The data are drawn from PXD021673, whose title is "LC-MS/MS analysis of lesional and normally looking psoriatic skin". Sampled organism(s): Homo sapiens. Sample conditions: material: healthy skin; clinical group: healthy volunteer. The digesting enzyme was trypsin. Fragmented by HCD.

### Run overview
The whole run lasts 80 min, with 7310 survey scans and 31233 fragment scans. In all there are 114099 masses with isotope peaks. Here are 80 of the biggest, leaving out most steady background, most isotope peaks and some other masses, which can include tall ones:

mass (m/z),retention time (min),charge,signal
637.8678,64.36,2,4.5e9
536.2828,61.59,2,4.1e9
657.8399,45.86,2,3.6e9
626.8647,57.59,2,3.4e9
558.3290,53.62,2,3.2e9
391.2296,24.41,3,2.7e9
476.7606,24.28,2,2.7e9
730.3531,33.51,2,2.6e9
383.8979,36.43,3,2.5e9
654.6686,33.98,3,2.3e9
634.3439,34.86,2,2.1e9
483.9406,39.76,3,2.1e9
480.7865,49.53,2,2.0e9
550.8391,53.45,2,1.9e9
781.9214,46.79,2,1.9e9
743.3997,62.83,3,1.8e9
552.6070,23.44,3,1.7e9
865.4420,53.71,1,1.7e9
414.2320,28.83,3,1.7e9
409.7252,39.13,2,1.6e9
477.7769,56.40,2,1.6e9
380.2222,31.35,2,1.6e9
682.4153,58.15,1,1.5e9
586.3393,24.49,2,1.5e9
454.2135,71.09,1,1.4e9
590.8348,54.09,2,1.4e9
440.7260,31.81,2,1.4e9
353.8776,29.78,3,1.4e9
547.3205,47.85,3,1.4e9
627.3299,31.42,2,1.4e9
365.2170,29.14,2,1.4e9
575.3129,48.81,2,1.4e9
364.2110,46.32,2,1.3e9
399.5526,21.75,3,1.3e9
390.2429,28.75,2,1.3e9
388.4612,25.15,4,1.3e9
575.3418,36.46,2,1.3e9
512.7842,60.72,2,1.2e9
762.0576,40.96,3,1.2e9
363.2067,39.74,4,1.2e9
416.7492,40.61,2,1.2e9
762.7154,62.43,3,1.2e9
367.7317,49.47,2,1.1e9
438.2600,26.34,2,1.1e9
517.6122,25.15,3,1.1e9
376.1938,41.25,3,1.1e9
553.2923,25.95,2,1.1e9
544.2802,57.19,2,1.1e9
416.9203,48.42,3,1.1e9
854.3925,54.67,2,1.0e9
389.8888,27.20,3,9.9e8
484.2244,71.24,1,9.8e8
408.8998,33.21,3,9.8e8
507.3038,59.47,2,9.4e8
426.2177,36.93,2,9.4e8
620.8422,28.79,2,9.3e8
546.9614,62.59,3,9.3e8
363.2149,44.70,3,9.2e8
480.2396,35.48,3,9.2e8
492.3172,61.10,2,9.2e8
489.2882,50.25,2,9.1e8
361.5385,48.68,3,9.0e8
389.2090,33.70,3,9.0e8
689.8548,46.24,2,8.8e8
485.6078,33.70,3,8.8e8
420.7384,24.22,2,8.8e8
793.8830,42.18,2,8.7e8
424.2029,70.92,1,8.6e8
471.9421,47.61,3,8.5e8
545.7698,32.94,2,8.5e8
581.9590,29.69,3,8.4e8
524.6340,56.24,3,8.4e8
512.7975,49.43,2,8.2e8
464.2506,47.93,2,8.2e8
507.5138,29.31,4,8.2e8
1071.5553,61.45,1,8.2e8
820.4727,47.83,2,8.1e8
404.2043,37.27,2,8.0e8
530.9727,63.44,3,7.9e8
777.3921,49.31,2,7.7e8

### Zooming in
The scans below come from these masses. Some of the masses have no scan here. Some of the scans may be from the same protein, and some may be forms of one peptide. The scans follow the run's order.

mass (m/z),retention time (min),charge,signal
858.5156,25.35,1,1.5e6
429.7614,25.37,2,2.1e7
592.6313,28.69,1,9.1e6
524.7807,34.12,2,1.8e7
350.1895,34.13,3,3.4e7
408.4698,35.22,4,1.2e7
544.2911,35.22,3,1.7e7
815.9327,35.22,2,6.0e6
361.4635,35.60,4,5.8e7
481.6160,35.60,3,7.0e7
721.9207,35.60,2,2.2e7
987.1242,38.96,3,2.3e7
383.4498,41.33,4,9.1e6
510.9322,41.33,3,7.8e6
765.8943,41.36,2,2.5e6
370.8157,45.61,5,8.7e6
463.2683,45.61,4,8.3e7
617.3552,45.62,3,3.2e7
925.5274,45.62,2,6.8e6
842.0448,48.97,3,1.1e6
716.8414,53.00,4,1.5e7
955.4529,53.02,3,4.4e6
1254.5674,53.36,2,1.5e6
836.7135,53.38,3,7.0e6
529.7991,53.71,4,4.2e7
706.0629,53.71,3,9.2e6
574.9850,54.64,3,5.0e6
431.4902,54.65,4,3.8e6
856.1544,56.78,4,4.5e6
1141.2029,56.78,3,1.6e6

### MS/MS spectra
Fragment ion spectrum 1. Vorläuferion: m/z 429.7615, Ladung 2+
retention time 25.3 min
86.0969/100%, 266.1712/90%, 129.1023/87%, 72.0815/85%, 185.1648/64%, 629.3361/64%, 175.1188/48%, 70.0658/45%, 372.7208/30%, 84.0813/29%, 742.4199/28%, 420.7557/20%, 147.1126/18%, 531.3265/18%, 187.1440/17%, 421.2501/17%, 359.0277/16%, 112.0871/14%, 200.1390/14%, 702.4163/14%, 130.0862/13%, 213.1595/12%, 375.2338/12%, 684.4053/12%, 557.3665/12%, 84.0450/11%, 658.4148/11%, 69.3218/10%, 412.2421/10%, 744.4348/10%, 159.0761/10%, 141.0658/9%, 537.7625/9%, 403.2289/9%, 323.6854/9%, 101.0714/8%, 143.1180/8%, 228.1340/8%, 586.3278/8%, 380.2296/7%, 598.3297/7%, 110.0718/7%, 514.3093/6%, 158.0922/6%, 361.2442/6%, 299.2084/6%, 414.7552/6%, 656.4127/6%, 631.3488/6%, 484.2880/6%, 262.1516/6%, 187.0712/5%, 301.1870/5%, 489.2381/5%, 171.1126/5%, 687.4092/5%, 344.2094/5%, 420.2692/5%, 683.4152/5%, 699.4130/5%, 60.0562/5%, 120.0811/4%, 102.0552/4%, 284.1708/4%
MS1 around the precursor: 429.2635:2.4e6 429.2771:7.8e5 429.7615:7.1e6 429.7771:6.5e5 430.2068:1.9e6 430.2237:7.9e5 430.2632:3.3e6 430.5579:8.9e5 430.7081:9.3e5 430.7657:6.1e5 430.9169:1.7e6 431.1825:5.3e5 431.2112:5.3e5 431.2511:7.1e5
Peaks accounted for: 175.12 (y1+ +R), 262.15 (y2+ +S), 375.23 (y3+ +L), 266.17 (y4++ +R), 323.69 (y5++ +D), 380.23 (y6++ +I), 213.16 (b2+ +VI), 484.29 (b4+ +DR), 684.41 (b6+ +LS), 158.09 (y1-NH3+), 514.31 (y4-NH3+), 629.34 (y5-NH3+), 742.42 (y6-NH3+), 185.16 (a2+), 656.41 (a6+), 420.76 (precursor-H2O++), 421.25 (precursor-NH3++), 72.08 (imm. V), 86.10 (imm. L/I), 112.09 (imm. R-NH3)
Match: VIDRLSR [confident]
From: Collagen alpha-1(VI) chain (COL6A1, P12109)

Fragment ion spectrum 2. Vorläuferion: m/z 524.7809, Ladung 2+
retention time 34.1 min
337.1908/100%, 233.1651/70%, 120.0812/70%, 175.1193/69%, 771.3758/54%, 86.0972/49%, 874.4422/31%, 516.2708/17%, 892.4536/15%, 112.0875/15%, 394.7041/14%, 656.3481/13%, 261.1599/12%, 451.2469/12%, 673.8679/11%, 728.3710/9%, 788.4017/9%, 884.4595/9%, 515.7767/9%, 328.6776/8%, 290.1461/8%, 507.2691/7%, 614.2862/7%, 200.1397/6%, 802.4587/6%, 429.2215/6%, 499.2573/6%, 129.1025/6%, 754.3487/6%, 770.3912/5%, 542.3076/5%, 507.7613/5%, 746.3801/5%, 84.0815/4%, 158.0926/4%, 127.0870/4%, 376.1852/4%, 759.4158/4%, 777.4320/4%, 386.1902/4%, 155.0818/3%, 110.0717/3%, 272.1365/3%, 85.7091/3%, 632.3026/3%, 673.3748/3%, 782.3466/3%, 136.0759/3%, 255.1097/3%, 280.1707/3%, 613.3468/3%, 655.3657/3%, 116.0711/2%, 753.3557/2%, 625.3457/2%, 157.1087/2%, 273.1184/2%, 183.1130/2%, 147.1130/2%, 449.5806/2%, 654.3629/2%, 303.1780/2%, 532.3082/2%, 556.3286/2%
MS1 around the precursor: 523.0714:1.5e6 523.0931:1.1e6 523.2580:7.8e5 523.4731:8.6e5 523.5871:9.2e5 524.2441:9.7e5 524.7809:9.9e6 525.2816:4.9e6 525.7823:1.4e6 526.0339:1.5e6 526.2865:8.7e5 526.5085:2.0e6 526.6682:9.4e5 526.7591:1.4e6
Peaks accounted for: 175.12 (y1+ +R), 290.15 (y2+ +D), 280.17 (y4++ +LR), 673.37 (y5+ +N), 337.19 (y5++), 788.40 (y6+ +D), 394.70 (y6++), 451.25 (y7++ +I), 261.16 (b2+ +FI), 376.19 (b3+ +D), 759.42 (b6+ +NLR), 874.44 (b7+ +D), 157.11 (y1-H2O+), 158.09 (y1-NH3+), 272.14 (y2-H2O+), 273.12 (y2-NH3+), 429.22 (y3-NH3+), 542.31 (y4-NH3+), 655.37 (y5-H2O+), 656.35 (y5-NH3+), 328.68 (y5-NH3++), 770.39 (y6-H2O+), 771.38 (y6-NH3+), 386.19 (y6-NH3++), 884.46 (y7-NH3+), 233.17 (a2+), 515.78 (precursor-H2O++), 516.27 (precursor-NH3++), 86.10 (imm. L/I), 112.09 (imm. R-NH3), 120.08 (imm. F)
Match: FIDNLRDR [confident]
From: Collagen alpha-1(VI) chain (COL6A1, P12109) (or a close relative)

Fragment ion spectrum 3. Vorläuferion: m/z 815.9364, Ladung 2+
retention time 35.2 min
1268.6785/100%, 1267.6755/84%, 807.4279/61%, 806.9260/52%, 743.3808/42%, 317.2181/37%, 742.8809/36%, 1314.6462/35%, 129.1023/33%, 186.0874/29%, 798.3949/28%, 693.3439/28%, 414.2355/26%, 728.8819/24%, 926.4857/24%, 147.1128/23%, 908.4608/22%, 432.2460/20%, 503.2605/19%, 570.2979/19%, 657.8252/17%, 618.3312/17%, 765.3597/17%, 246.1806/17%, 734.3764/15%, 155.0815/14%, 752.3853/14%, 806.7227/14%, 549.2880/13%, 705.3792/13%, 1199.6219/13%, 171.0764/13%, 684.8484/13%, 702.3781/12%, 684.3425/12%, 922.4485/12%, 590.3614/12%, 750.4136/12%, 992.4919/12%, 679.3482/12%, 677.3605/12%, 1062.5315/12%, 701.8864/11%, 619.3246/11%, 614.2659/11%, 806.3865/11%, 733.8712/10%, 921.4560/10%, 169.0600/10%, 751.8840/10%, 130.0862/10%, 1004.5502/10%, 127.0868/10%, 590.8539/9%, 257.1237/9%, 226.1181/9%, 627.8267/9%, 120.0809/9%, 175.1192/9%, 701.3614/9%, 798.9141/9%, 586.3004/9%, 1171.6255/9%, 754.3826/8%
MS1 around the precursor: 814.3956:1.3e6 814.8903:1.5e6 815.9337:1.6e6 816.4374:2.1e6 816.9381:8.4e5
Peaks accounted for: 147.11 (y1+ +K), 246.18 (y2+ +V), 317.22 (y3+ +A), 432.25 (y4+ +D), 705.38 (y7+ +SSV), 701.89 (y14++), 750.41 (y15++ +P), 614.27 (b6+), 798.39 (b8+ +AL), 926.49 (b9+ +K), 1199.62 (b12+ +SSV), 1314.65 (b13+ +D), 657.83 (b13++), 693.34 (b14++ +A), 742.88 (b15++ +V), 129.10 (y1-H2O+), 130.09 (y1-NH3+), 414.24 (y4-H2O+), 684.34 (b14-H2O++), 733.87 (b15-H2O++), 1171.63 (a12+), 806.93 (precursor-H2O++), 807.43 (precursor-NH3++), 127.09 (int PG-CO), 155.08 (int PG), 684.85 (b14-H2O++ M+1), 734.38 (b15-H2O++ M+1), 743.38 (b15++ M+1)
Match: MPGGRDALKSSVDAVK [confident]
From: Collagen alpha-1(VI) chain (COL6A1, P12109)

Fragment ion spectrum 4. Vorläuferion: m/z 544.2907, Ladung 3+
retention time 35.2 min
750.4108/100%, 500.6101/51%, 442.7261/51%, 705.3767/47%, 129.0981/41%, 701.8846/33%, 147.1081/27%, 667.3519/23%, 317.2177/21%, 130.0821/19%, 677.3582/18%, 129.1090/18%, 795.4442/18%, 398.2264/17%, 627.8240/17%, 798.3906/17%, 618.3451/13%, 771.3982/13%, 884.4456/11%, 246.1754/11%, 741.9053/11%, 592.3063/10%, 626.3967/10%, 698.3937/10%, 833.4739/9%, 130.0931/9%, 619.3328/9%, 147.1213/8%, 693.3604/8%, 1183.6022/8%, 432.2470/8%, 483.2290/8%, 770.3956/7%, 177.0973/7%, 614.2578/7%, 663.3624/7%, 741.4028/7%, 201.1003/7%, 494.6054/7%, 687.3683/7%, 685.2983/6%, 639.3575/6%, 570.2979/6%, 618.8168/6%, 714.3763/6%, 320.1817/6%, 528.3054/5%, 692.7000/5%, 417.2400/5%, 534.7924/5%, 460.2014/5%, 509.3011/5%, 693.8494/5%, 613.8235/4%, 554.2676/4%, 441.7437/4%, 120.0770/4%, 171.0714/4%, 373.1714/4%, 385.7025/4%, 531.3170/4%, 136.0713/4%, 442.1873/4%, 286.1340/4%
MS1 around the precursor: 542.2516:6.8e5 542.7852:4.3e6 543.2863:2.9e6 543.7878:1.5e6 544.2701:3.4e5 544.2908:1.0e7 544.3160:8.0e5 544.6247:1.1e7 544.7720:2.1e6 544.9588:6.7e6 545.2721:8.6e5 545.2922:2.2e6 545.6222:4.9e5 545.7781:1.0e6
The same neutral mass as scan 3, in a different charge state and at about the same time. Shared peaks include that scan's b8+, y3+, y4+, y7+, y14++ and y15++.
Peaks accounted for: 317.22 (y3+ +AVK), 432.25 (y4+ +D), 531.32 (y5+ +V), 618.35 (y6+ +S), 705.38 (y7+ +S), 833.47 (y8+ +K), 417.24 (y8++), 509.30 (y10++ +AL), 701.88 (y14++), 750.41 (y15++ +P), 500.61 (y15+++), 798.39 (b8+), 687.37 (y7-H2O+), 741.40 (y15-H2O++), 741.91 (y15-NH3++), 770.40 (a8+), 373.17 (int SVDA), 483.23 (int PGGRD), 554.27 (int PGGRDA)
Match: MPGGRDALKSSVDAVK [confident]
From: Collagen alpha-1(VI) chain (COL6A1, P12109)

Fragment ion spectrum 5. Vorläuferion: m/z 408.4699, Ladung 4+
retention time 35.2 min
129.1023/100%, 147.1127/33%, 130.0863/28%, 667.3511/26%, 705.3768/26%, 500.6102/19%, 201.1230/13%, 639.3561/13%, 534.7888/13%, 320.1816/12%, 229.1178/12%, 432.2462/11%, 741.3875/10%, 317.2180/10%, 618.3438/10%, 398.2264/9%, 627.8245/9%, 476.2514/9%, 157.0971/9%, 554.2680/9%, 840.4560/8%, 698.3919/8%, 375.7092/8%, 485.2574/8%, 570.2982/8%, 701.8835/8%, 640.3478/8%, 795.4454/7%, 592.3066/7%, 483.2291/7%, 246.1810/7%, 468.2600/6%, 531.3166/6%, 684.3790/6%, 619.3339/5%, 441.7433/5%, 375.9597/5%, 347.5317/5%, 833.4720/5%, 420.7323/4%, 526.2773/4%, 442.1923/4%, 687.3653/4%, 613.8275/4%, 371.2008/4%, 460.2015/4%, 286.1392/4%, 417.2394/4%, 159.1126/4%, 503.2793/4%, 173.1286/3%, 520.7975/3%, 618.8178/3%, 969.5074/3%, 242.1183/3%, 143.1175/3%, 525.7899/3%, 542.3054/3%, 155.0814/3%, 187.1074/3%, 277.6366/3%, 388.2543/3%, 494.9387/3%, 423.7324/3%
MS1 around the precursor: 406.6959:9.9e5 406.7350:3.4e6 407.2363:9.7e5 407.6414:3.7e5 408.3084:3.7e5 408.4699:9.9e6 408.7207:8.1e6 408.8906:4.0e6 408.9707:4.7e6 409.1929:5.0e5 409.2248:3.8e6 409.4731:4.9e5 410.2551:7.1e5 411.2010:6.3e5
The same neutral mass as scan 4, in a different charge state and at about the same time. Shared peaks include that scan's y4+, y5+, y6+, y7+, y8+, y8++, y14++ and y15+++.
Peaks accounted for: 147.11 (y1+ +K), 246.18 (y2+ +V), 317.22 (y3+ +A), 159.11 (y3++), 432.25 (y4+ +D), 531.32 (y5+ +V), 618.34 (y6+ +S), 705.38 (y7+ +S), 833.47 (y8+ +K), 417.24 (y8++), 701.88 (y14++), 468.26 (y14+++), 500.61 (y15+++ +P), 375.71 (y15++++), 129.10 (y1-H2O+), 130.09 (y1-NH3+), 687.37 (y7-H2O+), 286.14 (int VDA), 483.23 (int PGGRD), 554.27 (int PGGRDA), 375.96 (y15++++ M+1)
Match: MPGGRDALKSSVDAVK [confident]
From: Collagen alpha-1(VI) chain (COL6A1, P12109)

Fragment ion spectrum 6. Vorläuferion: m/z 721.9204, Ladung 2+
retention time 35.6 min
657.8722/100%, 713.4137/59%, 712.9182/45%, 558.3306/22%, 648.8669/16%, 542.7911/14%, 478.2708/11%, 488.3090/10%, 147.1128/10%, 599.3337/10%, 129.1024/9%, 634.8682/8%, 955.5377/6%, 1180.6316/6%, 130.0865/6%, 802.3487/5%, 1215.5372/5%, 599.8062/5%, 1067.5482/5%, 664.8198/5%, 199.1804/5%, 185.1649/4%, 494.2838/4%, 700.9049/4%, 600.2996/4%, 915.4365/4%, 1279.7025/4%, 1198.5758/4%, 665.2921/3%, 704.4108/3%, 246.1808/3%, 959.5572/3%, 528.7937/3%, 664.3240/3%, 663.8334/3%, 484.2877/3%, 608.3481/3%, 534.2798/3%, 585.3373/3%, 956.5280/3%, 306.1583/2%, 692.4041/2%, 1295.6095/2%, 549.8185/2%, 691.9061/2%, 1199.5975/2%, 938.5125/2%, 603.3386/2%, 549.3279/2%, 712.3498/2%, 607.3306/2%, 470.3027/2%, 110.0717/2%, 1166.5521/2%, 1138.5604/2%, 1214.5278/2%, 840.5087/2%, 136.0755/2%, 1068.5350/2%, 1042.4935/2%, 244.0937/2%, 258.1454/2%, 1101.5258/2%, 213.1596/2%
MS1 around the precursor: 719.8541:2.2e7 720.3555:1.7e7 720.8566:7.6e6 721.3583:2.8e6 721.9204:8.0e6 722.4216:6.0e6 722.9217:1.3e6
Relative to scan 1, this peptide measures about 584.32 Da heavier. Recurring here: that scan's b2+ and b4+. Moved by the same mass, divided by the ion's charge: scan 1's y3+ to 959.56 (y8+ here), y4++ to 558.33 (y9++ here).
Peaks accounted for: 147.11 (y1+ +K), 246.18 (y2+ +V), 488.31 (y4+ +EL), 603.34 (y5+ +D), 959.56 (y8+ +LSR), 558.33 (y9++ +R), 213.16 (b2+ +VI), 484.29 (b4+ +DR), 840.51 (b7+ +LSR), 955.54 (b8+ +D), 478.27 (b8++), 542.79 (b9++ +E), 599.33 (b10++ +L), 648.87 (b11++ +V), 129.10 (y1-H2O+), 130.09 (y1-NH3+), 470.30 (y4-H2O+), 549.33 (y9-H2O++), 549.82 (y9-NH3++), 607.33 (y10-NH3++), 938.51 (b8-NH3+), 1067.55 (b9-NH3+), 534.28 (b9-NH3++), 1180.63 (b10-NH3+), 1279.70 (b11-NH3+), 185.16 (a2+), 712.92 (precursor-H2O++), 713.41 (precursor-NH3++)
Match: VIDRLSRDELVK [confident]
From: Collagen alpha-1(VI) chain (COL6A1, P12109)

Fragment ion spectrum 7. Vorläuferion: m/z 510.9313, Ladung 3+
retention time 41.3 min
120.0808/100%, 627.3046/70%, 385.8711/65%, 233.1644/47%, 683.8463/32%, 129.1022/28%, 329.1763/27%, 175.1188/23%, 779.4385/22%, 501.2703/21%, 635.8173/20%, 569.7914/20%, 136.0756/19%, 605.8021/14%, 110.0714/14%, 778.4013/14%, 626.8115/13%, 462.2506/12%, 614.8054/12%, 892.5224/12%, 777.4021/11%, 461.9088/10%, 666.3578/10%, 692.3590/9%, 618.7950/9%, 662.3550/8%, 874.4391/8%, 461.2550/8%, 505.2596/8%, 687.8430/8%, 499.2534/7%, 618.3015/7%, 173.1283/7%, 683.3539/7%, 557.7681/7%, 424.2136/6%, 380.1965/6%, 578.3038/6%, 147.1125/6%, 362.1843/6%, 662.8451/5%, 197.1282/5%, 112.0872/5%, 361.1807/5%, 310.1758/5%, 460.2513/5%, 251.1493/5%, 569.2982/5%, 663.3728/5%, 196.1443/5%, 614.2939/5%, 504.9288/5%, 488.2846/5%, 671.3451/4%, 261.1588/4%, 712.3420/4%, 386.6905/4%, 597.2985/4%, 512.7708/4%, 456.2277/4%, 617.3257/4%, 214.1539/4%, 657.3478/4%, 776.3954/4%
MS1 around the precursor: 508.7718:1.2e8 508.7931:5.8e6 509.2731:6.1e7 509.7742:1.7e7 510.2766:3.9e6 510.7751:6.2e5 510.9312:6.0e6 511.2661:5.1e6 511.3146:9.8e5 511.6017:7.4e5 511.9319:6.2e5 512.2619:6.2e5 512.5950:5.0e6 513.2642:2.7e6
Compared with scan 2, this peptide measures about 482.22 Da heavier. The peaks in common include that scan's b2+, b7+ and y1+. Shifted by that mass, divided by the ion's charge: that scan's y5++ to 578.30 (y8++ here), y6++ to 635.82 (y9++ here), y7++ to 692.36 (y10++ here).
Peaks accounted for: 175.12 (y1+ +R), 657.35 (y4+ +RYY), 329.18 (y4++), 386.69 (y5++ +D), 578.30 (y8++ +NLR), 385.87 (y8+++), 635.82 (y9++ +D), 424.21 (y9+++), 692.36 (y10++ +I), 461.91 (y10+++), 261.16 (b2+ +FI), 874.44 (b7+), 456.23 (y6-NH3++), 512.77 (y7-NH3++), 569.30 (y8-H2O++), 569.79 (y8-NH3++), 626.81 (y9-H2O++), 627.30 (y9-NH3++), 683.35 (y10-H2O++), 683.85 (y10-NH3++), 233.16 (a2+), 504.93 (precursor-H2O+++), 505.26 (precursor-NH3+++), 112.09 (imm. R-NH3), 120.08 (imm. F), 136.08 (imm. Y)
Match: FIDNLRDRYYR [confident]
From: Collagen alpha-1(VI) chain (COL6A1, P12109)

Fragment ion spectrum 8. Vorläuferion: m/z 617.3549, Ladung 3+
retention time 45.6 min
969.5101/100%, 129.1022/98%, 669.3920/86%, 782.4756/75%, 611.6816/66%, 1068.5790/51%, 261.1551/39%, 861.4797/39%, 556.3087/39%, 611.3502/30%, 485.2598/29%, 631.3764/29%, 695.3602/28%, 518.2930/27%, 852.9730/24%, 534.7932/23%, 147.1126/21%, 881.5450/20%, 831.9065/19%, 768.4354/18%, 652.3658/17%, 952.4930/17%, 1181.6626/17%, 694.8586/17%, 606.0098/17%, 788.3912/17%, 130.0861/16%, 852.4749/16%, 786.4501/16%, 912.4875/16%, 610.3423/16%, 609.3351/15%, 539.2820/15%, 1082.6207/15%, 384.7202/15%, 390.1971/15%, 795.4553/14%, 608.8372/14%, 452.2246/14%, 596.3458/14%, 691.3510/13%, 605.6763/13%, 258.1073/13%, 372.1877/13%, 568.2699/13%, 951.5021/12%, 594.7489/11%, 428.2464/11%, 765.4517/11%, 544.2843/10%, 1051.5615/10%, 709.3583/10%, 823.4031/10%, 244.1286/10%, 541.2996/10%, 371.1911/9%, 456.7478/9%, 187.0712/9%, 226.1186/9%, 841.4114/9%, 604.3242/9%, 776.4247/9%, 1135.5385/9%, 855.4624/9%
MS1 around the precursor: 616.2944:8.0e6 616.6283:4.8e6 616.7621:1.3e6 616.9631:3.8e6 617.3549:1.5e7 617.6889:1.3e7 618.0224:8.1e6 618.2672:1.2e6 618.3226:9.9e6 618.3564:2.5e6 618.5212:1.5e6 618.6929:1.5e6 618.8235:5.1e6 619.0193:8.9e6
Peaks accounted for: 147.11 (y1+ +K), 261.16 (y2+ +N), 390.20 (y3+ +E), 518.29 (y4+ +K), 631.38 (y5+ +L), 768.44 (y6+ +H), 384.72 (y6++), 855.46 (y7+ +S), 912.49 (y8+ +G), 456.75 (y8++), 969.51 (y9+ +G), 485.26 (y9++), 1068.58 (y10+ +V), 534.79 (y10++), 1181.66 (y11+ +L), 776.42 (y14++ +EQL), 861.48 (y16++ +GL), 428.25 (b4+), 556.31 (b5+ +Q), 669.39 (b6+ +L), 782.48 (b7+ +L), 881.55 (b8+ +V), 1082.62 (b11+ +GGS), 610.34 (b12++ +H), 795.46 (b15++ +LKE), 852.47 (b16++ +N), 129.10 (y1-H2O+), 130.09 (y1-NH3+), 244.13 (y2-NH3+), 372.19 (y3-H2O+), 951.50 (y9-H2O+), 852.97 (y16-NH3++), 539.28 (b5-NH3+), 652.37 (b6-NH3+), 765.45 (b7-NH3+), 786.45 (b15-H2O++), 611.35 (precursor-H2O+++), 611.68 (precursor-NH3+++), 258.11 (int EQ), 371.19 (int LEQ)
Match: KGLEQLLVGGSHLKENK [confident]
From: Collagen alpha-1(VI) chain (COL6A1, P12109)

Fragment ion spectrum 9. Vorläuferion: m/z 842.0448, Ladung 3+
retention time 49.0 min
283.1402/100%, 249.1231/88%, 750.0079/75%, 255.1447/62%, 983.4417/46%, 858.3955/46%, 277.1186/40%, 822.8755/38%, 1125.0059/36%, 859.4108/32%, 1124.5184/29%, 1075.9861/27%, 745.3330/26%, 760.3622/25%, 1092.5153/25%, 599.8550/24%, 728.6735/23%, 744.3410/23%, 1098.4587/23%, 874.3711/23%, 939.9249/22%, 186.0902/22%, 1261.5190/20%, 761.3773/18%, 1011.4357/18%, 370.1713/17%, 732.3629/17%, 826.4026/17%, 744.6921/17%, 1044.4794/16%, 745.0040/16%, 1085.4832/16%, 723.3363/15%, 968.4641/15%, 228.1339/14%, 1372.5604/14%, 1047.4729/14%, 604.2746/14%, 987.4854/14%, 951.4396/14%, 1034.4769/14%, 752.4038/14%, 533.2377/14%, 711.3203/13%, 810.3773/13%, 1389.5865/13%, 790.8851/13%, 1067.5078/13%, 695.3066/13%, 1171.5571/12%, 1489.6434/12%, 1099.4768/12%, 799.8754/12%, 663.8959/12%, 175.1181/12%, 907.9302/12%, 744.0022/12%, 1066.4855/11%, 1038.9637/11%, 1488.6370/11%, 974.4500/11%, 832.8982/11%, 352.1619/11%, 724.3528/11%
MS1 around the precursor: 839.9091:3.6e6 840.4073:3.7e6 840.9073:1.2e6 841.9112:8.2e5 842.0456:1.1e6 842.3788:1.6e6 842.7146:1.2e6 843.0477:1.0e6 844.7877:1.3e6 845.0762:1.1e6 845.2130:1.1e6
Peaks accounted for: 255.14 (y2+ +HV), 874.37 (y7+), 1011.44 (y8+ +H), 1098.46 (y9+ +S), 1261.52 (y10+ +Y), 1389.59 (y11+ +Q), 695.31 (y11++), 1488.64 (y12+ +V), 822.88 (y14++ +GV), 858.40 (y15++ +A), 939.92 (y16++ +Y), 983.44 (y17++ +S), 1047.47 (y18++ +Q), 1075.99 (y19++ +G), 1124.52 (y20++ +P), 750.01 (y20+++), 277.12 (b2+ +FE), 810.38 (y7-CH4SO+), 1372.56 (y11-NH3+), 907.93 (y16-CH4SO++), 951.44 (y17-CH4SO++), 974.45 (y17-H2O++), 1038.96 (y18-NH3++), 1092.52 (y20-CH4SO++), 249.12 (a2+), 228.13 (int AGV), 283.14 (int PGQ), 370.17 (int PGQS), 533.24 (int PGQSY), 604.27 (int PGQSYA), 1489.64 (y12+ M+1)
Match: FEPGQSYAGVVQYSHSQM(ox)QEHV [confident]
From: Collagen alpha-1(VI) chain (COL6A1, P12109)

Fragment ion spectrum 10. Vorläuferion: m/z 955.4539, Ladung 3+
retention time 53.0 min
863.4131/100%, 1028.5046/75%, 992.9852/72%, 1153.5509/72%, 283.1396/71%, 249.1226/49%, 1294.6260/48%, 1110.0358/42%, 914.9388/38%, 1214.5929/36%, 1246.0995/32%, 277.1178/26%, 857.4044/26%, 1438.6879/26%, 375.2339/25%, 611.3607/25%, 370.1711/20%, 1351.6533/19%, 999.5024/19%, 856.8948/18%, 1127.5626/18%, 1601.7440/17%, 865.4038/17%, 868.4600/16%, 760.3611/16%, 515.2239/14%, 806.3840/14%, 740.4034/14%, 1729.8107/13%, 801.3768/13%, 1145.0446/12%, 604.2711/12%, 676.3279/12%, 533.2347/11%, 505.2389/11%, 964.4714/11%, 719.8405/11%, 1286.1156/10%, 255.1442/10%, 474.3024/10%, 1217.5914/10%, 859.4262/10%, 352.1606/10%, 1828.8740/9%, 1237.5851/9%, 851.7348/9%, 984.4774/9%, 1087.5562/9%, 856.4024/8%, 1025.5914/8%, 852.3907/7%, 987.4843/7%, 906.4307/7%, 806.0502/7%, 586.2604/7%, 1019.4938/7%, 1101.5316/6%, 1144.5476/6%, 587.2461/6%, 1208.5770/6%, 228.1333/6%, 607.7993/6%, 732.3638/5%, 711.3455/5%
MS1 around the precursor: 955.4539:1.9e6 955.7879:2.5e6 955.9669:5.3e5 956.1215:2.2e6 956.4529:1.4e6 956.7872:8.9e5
Against scan 9, the neutral mass is about 340.23 Da heavier. The peaks in common include that scan's b2+. Shifted by that mass: that scan's y7+ to 1214.59 (y10+ here), y8+ to 1351.65 (y11+ here), y9+ to 1438.69 (y12+ here), y10+ to 1601.74 (y13+ here), y11+ to 1729.81 (y14+ here).
Peaks accounted for: 375.23 (y3+ +SLR), 474.30 (y4+ +V), 611.36 (y5+ +H), 740.40 (y6+ +E), 868.46 (y7+ +Q), 999.50 (y8+ +M), 1127.56 (y9+ +Q), 1214.59 (y10+ +S), 607.80 (y10++), 1351.65 (y11+ +H), 676.33 (y11++), 1438.69 (y12+ +S), 719.84 (y12++), 1601.74 (y13+ +Y), 801.38 (y13++), 1729.81 (y14+ +Q), 865.40 (y14++), 1828.87 (y15+ +V), 914.94 (y15++), 964.47 (y16++ +V), 992.99 (y17++ +G), 1028.50 (y18++ +A), 1110.04 (y19++ +Y), 1153.55 (y20++ +S), 1217.59 (y21++ +Q), 1246.10 (y22++ +G), 1294.63 (y23++ +P), 863.41 (y23+++), 277.12 (b2+ +FE), 856.40 (y14-H2O++), 856.89 (y14-NH3++), 906.43 (y15-NH3++), 984.48 (y17-NH3++), 1019.49 (y18-H2O++), 1101.53 (y19-NH3++), 1144.55 (y20-H2O++), 1145.04 (y20-NH3++), 1208.58 (y21-H2O++), 1237.59 (y22-NH3++), 1286.12 (y23-NH3++), 249.12 (a2+), 228.13 (int VQ), 283.14 (int PGQ), 370.17 (int PGQS), 533.23 (int PGQSY), 604.27 (int PGQSYA)
Match: FEPGQSYAGVVQYSHSQMQEHVSLR [confident]
From: Collagen alpha-1(VI) chain (COL6A1, P12109)

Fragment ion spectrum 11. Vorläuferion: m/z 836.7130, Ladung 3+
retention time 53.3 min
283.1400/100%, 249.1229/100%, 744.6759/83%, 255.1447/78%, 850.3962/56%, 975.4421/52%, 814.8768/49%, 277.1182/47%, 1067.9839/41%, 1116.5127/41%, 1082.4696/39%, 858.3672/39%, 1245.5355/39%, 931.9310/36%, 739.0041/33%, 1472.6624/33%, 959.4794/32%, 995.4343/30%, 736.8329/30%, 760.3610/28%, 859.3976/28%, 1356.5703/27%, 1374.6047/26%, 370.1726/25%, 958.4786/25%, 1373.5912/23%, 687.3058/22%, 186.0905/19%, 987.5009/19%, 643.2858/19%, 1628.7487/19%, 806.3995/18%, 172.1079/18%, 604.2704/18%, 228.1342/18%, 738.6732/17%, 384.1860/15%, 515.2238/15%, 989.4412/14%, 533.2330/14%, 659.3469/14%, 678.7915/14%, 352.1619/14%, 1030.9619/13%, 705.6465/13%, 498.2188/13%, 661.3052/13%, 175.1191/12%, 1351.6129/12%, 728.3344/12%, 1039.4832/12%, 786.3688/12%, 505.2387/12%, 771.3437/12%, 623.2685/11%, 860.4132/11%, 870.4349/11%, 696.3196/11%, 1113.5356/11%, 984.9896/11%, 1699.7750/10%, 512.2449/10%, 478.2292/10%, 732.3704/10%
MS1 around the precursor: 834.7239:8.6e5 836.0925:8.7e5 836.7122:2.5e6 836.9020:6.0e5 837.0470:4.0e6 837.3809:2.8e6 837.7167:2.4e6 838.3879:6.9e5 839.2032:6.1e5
Against scan 9, this peptide measures about 16.00 Da lighter. Shared peaks include that scan's b2+ and y2+. Moved by the same mass: scan 9's y7+ to 858.37, y8+ to 995.43, y9+ to 1082.47, y10+ to 1245.54, y11+ to 1373.59.
Peaks accounted for: 255.14 (y2+ +HV), 384.19 (y3+ +E), 512.24 (y4+ +Q), 643.29 (y5+ +M), 771.34 (y6+ +Q), 858.37 (y7+ +S), 995.43 (y8+ +H), 498.22 (y8++), 1082.47 (y9+ +S), 1245.54 (y10+ +Y), 623.27 (y10++), 1373.59 (y11+ +Q), 687.31 (y11++), 1472.66 (y12+ +V), 736.83 (y12++), 786.37 (y13++ +V), 1628.75 (y14+ +G), 814.88 (y14++), 1699.78 (y15+ +A), 850.40 (y15++), 931.93 (y16++ +Y), 975.44 (y17++ +S), 1039.48 (y18++ +Q), 1067.98 (y19++ +G), 1116.51 (y20++ +P), 744.68 (y20+++), 277.12 (b2+ +FE), 1356.57 (y11-NH3+), 678.79 (y11-NH3++), 1030.96 (y18-NH3++), 249.12 (a2+), 228.13 (int VQ), 283.14 (int PGQ), 370.17 (int PGQS), 478.23 (int VQYS), 533.23 (int PGQSY), 604.27 (int PGQSYA), 1374.60 (y11+ M+1)
Match: FEPGQSYAGVVQYSHSQMQEHV [confident]
From: Collagen alpha-1(VI) chain (COL6A1, P12109)

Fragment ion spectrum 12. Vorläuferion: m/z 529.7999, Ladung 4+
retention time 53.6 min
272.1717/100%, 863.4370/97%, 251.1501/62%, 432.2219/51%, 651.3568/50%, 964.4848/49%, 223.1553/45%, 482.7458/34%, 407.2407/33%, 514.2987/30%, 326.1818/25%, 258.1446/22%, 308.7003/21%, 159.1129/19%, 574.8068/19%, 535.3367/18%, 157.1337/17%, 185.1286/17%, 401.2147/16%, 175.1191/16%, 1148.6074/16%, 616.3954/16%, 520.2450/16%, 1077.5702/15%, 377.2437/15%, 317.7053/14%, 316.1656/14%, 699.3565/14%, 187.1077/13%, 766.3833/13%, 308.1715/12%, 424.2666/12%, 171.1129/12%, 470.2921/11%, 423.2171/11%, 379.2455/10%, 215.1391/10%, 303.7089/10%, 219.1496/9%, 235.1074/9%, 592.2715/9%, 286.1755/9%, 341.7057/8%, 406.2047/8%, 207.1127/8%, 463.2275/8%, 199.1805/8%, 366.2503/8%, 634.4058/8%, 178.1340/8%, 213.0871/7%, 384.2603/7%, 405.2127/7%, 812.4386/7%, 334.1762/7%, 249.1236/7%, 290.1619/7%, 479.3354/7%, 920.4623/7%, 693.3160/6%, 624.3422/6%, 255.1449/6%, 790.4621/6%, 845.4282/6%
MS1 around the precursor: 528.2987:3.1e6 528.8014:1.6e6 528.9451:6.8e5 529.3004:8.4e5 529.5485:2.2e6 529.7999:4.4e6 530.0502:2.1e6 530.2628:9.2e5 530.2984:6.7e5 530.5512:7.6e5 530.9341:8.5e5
Peaks accounted for: 175.12 (y1+ +R), 272.17 (y2+ +P), 401.21 (y3+ +E), 514.30 (y4+ +L), 651.36 (y5+ +H), 326.18 (y5++), 766.38 (y6+ +D), 863.44 (y7+ +P), 432.22 (y7++), 964.48 (y8+ +T), 482.75 (y8++), 1077.57 (y9+ +I), 1148.61 (y10+ +A), 574.81 (y10++), 624.34 (y11++ +V), 251.15 (b2+ +HL), 308.17 (b3+ +G), 407.24 (b4+ +V), 535.34 (b5+ +K), 634.41 (b6+ +V), 317.71 (b6++), 255.14 (y2-NH3+), 845.43 (y7-H2O+), 423.22 (y7-H2O++), 290.16 (b3-H2O+), 616.40 (b6-H2O+), 308.70 (b6-H2O++), 223.16 (a2+), 379.25 (a4+), 157.13 (int AI-CO), 159.11 (int SV-CO), 171.11 (int LG), 185.13 (int AI), 187.11 (int SV), 207.11 (int FS-CO), 213.09 (int PD), 215.14 (int IT), 235.11 (int FS), 258.14 (int SVA), 286.18 (int AIT), 316.17 (int VFS-H2O), 334.18 (int VFS), 384.26 (int GVKV), 405.21 (int FSVA), 463.23 (int PDHL), 592.27 (int PDHLE)
Match: HLGVKVFSVAITPDHLEPR selected as M+1 [confident]
From: Collagen alpha-1(VI) chain (COL6A1, P12109)

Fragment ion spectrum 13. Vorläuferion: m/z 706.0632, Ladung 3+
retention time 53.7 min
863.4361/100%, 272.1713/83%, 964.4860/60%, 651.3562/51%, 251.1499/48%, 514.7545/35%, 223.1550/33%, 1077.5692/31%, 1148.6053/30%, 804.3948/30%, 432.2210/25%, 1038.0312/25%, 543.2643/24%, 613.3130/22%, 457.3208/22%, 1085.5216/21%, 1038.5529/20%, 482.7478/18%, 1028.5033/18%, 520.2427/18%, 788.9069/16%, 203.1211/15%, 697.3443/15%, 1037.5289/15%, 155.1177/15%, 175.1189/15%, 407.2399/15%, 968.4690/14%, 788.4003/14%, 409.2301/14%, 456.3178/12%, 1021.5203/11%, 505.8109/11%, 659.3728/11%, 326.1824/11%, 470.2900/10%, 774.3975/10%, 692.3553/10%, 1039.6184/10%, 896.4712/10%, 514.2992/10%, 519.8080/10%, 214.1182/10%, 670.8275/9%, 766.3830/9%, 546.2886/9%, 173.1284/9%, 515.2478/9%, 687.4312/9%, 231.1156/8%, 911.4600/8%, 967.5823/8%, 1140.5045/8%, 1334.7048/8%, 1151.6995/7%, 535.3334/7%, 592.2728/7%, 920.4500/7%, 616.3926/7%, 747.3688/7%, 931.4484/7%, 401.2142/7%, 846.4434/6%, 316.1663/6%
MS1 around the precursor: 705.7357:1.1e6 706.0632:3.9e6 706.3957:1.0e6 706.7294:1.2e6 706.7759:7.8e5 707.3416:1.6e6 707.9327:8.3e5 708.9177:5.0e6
Peaks accounted for: 175.12 (y1+ +R), 272.17 (y2+ +P), 401.21 (y3+ +E), 514.30 (y4+ +L), 651.36 (y5+ +H), 326.18 (y5++), 766.38 (y6+ +D), 863.44 (y7+ +P), 432.22 (y7++), 964.49 (y8+ +T), 482.75 (y8++), 1077.57 (y9+ +I), 1148.61 (y10+ +A), 1334.70 (y12+ +SV), 251.15 (b2+ +HL), 407.24 (b4+ +GV), 535.33 (b5+ +K), 519.81 (b10++), 1151.70 (b11+ +I), 616.39 (b6-H2O+), 223.16 (a2+), 592.27 (int PDHLE)
Match: HLGVKVFSVAITPDHLEPR selected as M+1 [confident]
From: Collagen alpha-1(VI) chain (COL6A1, P12109)

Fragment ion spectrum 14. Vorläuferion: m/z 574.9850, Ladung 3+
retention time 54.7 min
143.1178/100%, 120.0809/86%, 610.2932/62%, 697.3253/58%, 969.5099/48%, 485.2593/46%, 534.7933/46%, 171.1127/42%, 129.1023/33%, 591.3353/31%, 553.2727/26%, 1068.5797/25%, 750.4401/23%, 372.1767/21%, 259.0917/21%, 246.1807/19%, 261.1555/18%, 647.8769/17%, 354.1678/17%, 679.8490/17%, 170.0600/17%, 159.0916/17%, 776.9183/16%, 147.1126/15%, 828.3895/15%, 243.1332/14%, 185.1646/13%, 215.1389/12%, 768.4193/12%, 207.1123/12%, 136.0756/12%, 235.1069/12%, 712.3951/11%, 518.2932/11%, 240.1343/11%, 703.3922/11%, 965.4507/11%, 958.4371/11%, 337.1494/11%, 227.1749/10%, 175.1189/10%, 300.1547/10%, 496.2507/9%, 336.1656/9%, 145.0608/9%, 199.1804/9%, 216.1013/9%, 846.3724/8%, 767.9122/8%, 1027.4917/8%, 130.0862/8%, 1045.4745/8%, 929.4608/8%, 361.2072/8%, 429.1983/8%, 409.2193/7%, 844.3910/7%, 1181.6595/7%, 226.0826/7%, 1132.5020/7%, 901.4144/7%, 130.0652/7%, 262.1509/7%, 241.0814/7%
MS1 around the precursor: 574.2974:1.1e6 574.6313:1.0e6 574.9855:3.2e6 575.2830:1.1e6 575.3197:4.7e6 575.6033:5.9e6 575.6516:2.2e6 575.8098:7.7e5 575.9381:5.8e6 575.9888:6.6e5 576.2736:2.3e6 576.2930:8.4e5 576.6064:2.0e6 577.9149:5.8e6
Against scan 8, this peptide measures about 127.11 Da lighter. Shared peaks include scan 8's y1+, y2+, y4+, y9+, y9++, y10+, y10++ and y11+. Moved by the same mass: that scan's b5+ to 429.20 (b4+ here).
Peaks accounted for: 147.11 (y1+ +K), 261.16 (y2+ +N), 518.29 (y4+ +KE), 969.51 (y9+), 485.26 (y9++), 1068.58 (y10+ +V), 534.79 (y10++), 1181.66 (y11+ +L), 591.34 (y11++), 647.88 (y12++ +L), 712.40 (y13++ +Q(deam)), 776.92 (y14++ +E), 171.11 (b2+ +GL), 300.15 (b3+ +E), 429.20 (b4+ +Q(deam)), 129.10 (y1-H2O+), 130.09 (y1-NH3+), 703.39 (y13-H2O++), 767.91 (y14-H2O++), 143.12 (a2+), 145.06 (int GS), 199.18 (int LL-CO), 215.14 (int LE-CO), 227.17 (int LL), 241.08 (int EQ(deam)-H2O), 243.13 (int LE), 259.09 (int EQ(deam)), 354.17 (int LEQ(deam)-H2O), 372.18 (int LEQ(deam)), 768.42 (y14-H2O++ M+1)
Match: GLEQ(deam)LLVGGSHLKENK [confident]
From: Collagen alpha-1(VI) chain (COL6A1, P12109)

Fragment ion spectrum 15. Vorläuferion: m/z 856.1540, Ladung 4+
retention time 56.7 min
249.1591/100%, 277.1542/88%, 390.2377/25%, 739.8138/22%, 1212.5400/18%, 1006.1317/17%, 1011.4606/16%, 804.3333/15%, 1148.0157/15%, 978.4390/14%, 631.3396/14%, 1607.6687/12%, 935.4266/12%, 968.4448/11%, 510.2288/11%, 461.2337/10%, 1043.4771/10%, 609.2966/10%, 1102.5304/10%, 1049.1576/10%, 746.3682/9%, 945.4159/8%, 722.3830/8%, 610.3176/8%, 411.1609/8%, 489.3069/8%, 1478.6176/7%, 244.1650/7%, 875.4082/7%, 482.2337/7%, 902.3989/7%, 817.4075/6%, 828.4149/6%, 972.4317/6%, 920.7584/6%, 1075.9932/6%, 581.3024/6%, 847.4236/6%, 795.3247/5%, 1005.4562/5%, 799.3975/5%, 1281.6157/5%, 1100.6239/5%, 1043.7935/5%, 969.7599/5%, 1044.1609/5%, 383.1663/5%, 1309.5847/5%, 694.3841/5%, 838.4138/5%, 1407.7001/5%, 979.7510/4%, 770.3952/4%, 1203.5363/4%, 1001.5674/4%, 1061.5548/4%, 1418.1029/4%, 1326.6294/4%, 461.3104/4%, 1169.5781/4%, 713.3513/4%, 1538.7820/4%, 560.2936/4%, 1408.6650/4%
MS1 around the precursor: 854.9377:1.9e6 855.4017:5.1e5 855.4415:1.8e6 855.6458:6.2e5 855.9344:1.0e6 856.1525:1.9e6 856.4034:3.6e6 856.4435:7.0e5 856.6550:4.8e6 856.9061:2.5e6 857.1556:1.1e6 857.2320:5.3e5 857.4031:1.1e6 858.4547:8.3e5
Peaks accounted for: 461.23 (y4+), 631.34 (y6+ +AV), 746.37 (y7+ +D), 875.41 (y8+ +E), 1102.53 (y11+ +GGL), 1607.67 (y13+ +PC(gsh)), 804.33 (y13++), 1212.54 (y20++), 1309.58 (y22++ +GH), 945.42 (y24+++ +TD), 978.44 (y25+++ +V), 1011.46 (y26+++ +V), 1049.16 (y27+++ +I), 277.15 (b2+ +YL), 390.24 (b3+ +I), 489.31 (b4+ +V), 795.32 (y13-H2O++), 1203.54 (y20-H2O++), 770.40 (b14-H2O++), 249.16 (a2+), 461.31 (a4+), 411.16 (int TDGH)
Match: YLIVVTDGHPLEGYKEPC(gsh)GGLEDAVNEAK [possible]
From: Collagen alpha-1(VI) chain (COL6A1, P12109), if the peptide is right

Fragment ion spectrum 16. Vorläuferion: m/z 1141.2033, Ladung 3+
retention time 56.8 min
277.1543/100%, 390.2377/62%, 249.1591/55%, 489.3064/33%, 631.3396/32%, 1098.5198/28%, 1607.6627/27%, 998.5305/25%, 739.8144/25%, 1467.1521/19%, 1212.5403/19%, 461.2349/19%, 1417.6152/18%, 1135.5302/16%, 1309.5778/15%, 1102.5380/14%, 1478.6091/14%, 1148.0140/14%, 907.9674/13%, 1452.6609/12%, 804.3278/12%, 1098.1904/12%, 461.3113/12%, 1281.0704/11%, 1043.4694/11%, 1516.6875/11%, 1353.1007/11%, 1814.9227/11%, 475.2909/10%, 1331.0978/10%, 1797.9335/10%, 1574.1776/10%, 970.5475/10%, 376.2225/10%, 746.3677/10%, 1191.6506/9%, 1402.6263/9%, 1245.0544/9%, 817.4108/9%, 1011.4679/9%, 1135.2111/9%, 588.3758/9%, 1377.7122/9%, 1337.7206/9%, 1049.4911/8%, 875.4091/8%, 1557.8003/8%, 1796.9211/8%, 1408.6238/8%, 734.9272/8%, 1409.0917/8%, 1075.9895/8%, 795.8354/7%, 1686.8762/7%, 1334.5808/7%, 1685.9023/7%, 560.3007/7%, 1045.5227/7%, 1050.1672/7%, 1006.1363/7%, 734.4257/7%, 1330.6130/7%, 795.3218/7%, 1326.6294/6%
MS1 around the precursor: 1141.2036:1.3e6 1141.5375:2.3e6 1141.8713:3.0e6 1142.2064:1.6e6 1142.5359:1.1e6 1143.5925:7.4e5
Peaks accounted for: 461.23 (y4+), 560.30 (y5+ +V), 631.34 (y6+ +A), 746.37 (y7+ +D), 875.41 (y8+ +E), 1045.52 (y10+ +GL), 1102.54 (y11+ +G), 1607.66 (y13+ +PC(gsh)), 804.33 (y13++), 1212.54 (y20++), 1281.07 (y21++ +H), 1309.58 (y22++ +G), 1417.62 (y24++ +TD), 1467.15 (y25++ +V), 1516.69 (y26++ +V), 277.15 (b2+ +YL), 390.24 (b3+ +I), 489.31 (b4+ +V), 588.38 (b5+ +V), 998.53 (b9+), 1337.72 (b12+ +PLE), 1557.80 (b14+ +GY), 1685.90 (b15+ +K), 1814.92 (b16+ +E), 907.97 (b16++), 795.32 (y13-H2O++), 1408.62 (y24-H2O++), 1409.09 (y24-NH3++), 1796.92 (b16-H2O+), 249.16 (a2+), 461.31 (a4+), 1135.21 (precursor-H2O+++), 1135.53 (precursor-NH3+++), 1797.93 (b16-H2O+ M+1)
Match: YLIVVTDGHPLEGYKEPC(gsh)GGLEDAVNEAK [probable]
From: Collagen alpha-1(VI) chain (COL6A1, P12109)

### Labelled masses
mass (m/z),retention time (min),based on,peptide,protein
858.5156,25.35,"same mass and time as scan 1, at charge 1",VIDRLSR,COL6A1
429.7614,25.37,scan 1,VIDRLSR,COL6A1
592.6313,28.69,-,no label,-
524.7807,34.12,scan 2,FIDNLRDR,COL6A1 (or a close relative)
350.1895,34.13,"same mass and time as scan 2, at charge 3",FIDNLRDR,COL6A1 (or a close relative)
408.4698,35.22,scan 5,MPGGRDALKSSVDAVK,COL6A1
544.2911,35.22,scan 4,MPGGRDALKSSVDAVK,COL6A1
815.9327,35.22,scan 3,MPGGRDALKSSVDAVK,COL6A1
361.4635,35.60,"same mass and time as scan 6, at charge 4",VIDRLSRDELVK,COL6A1
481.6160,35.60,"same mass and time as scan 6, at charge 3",VIDRLSRDELVK,COL6A1
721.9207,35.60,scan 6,VIDRLSRDELVK,COL6A1
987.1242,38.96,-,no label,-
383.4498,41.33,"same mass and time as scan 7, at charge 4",FIDNLRDRYYR,COL6A1
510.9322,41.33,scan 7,FIDNLRDRYYR,COL6A1
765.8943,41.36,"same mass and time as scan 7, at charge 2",FIDNLRDRYYR,COL6A1
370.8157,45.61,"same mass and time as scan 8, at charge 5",KGLEQLLVGGSHLKENK,COL6A1
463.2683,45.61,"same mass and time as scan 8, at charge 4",KGLEQLLVGGSHLKENK,COL6A1
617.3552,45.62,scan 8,KGLEQLLVGGSHLKENK,COL6A1
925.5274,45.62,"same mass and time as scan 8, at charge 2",KGLEQLLVGGSHLKENK,COL6A1
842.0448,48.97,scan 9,FEPGQSYAGVVQYSHSQM(ox)QEHV,COL6A1
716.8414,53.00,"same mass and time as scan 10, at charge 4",FEPGQSYAGVVQYSHSQMQEHVSLR,COL6A1
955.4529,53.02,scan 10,FEPGQSYAGVVQYSHSQMQEHVSLR,COL6A1
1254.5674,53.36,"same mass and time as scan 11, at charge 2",FEPGQSYAGVVQYSHSQMQEHV,COL6A1
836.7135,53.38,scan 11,FEPGQSYAGVVQYSHSQMQEHV,COL6A1
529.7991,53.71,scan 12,HLGVKVFSVAITPDHLEPR selected as M+1,COL6A1
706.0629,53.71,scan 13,HLGVKVFSVAITPDHLEPR selected as M+1,COL6A1
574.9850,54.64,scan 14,GLEQ(deam)LLVGGSHLKENK,COL6A1
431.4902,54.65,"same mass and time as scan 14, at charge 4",GLEQ(deam)LLVGGSHLKENK,COL6A1
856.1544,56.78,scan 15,YLIVVTDGHPLEGYKEPC(gsh)GGLEDAVNEAK (only a guess),"COL6A1, if the peptide is right"
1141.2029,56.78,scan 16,YLIVVTDGHPLEGYKEPC(gsh)GGLEDAVNEAK,COL6A1

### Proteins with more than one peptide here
- Scans 1, 2, 3, 4, 5, 6, 7, 8, 9, 10, 11, 12, 13, 14 and 16: 11 peptides of Collagen alpha-1(VI) chain (COL6A1, P12109). These scans cover residues 69-79, 106-121, 135-199 and 641-677 of its 1028 residues. 1 of the peptides could also come from a close relative. Scan 15 may belong here too.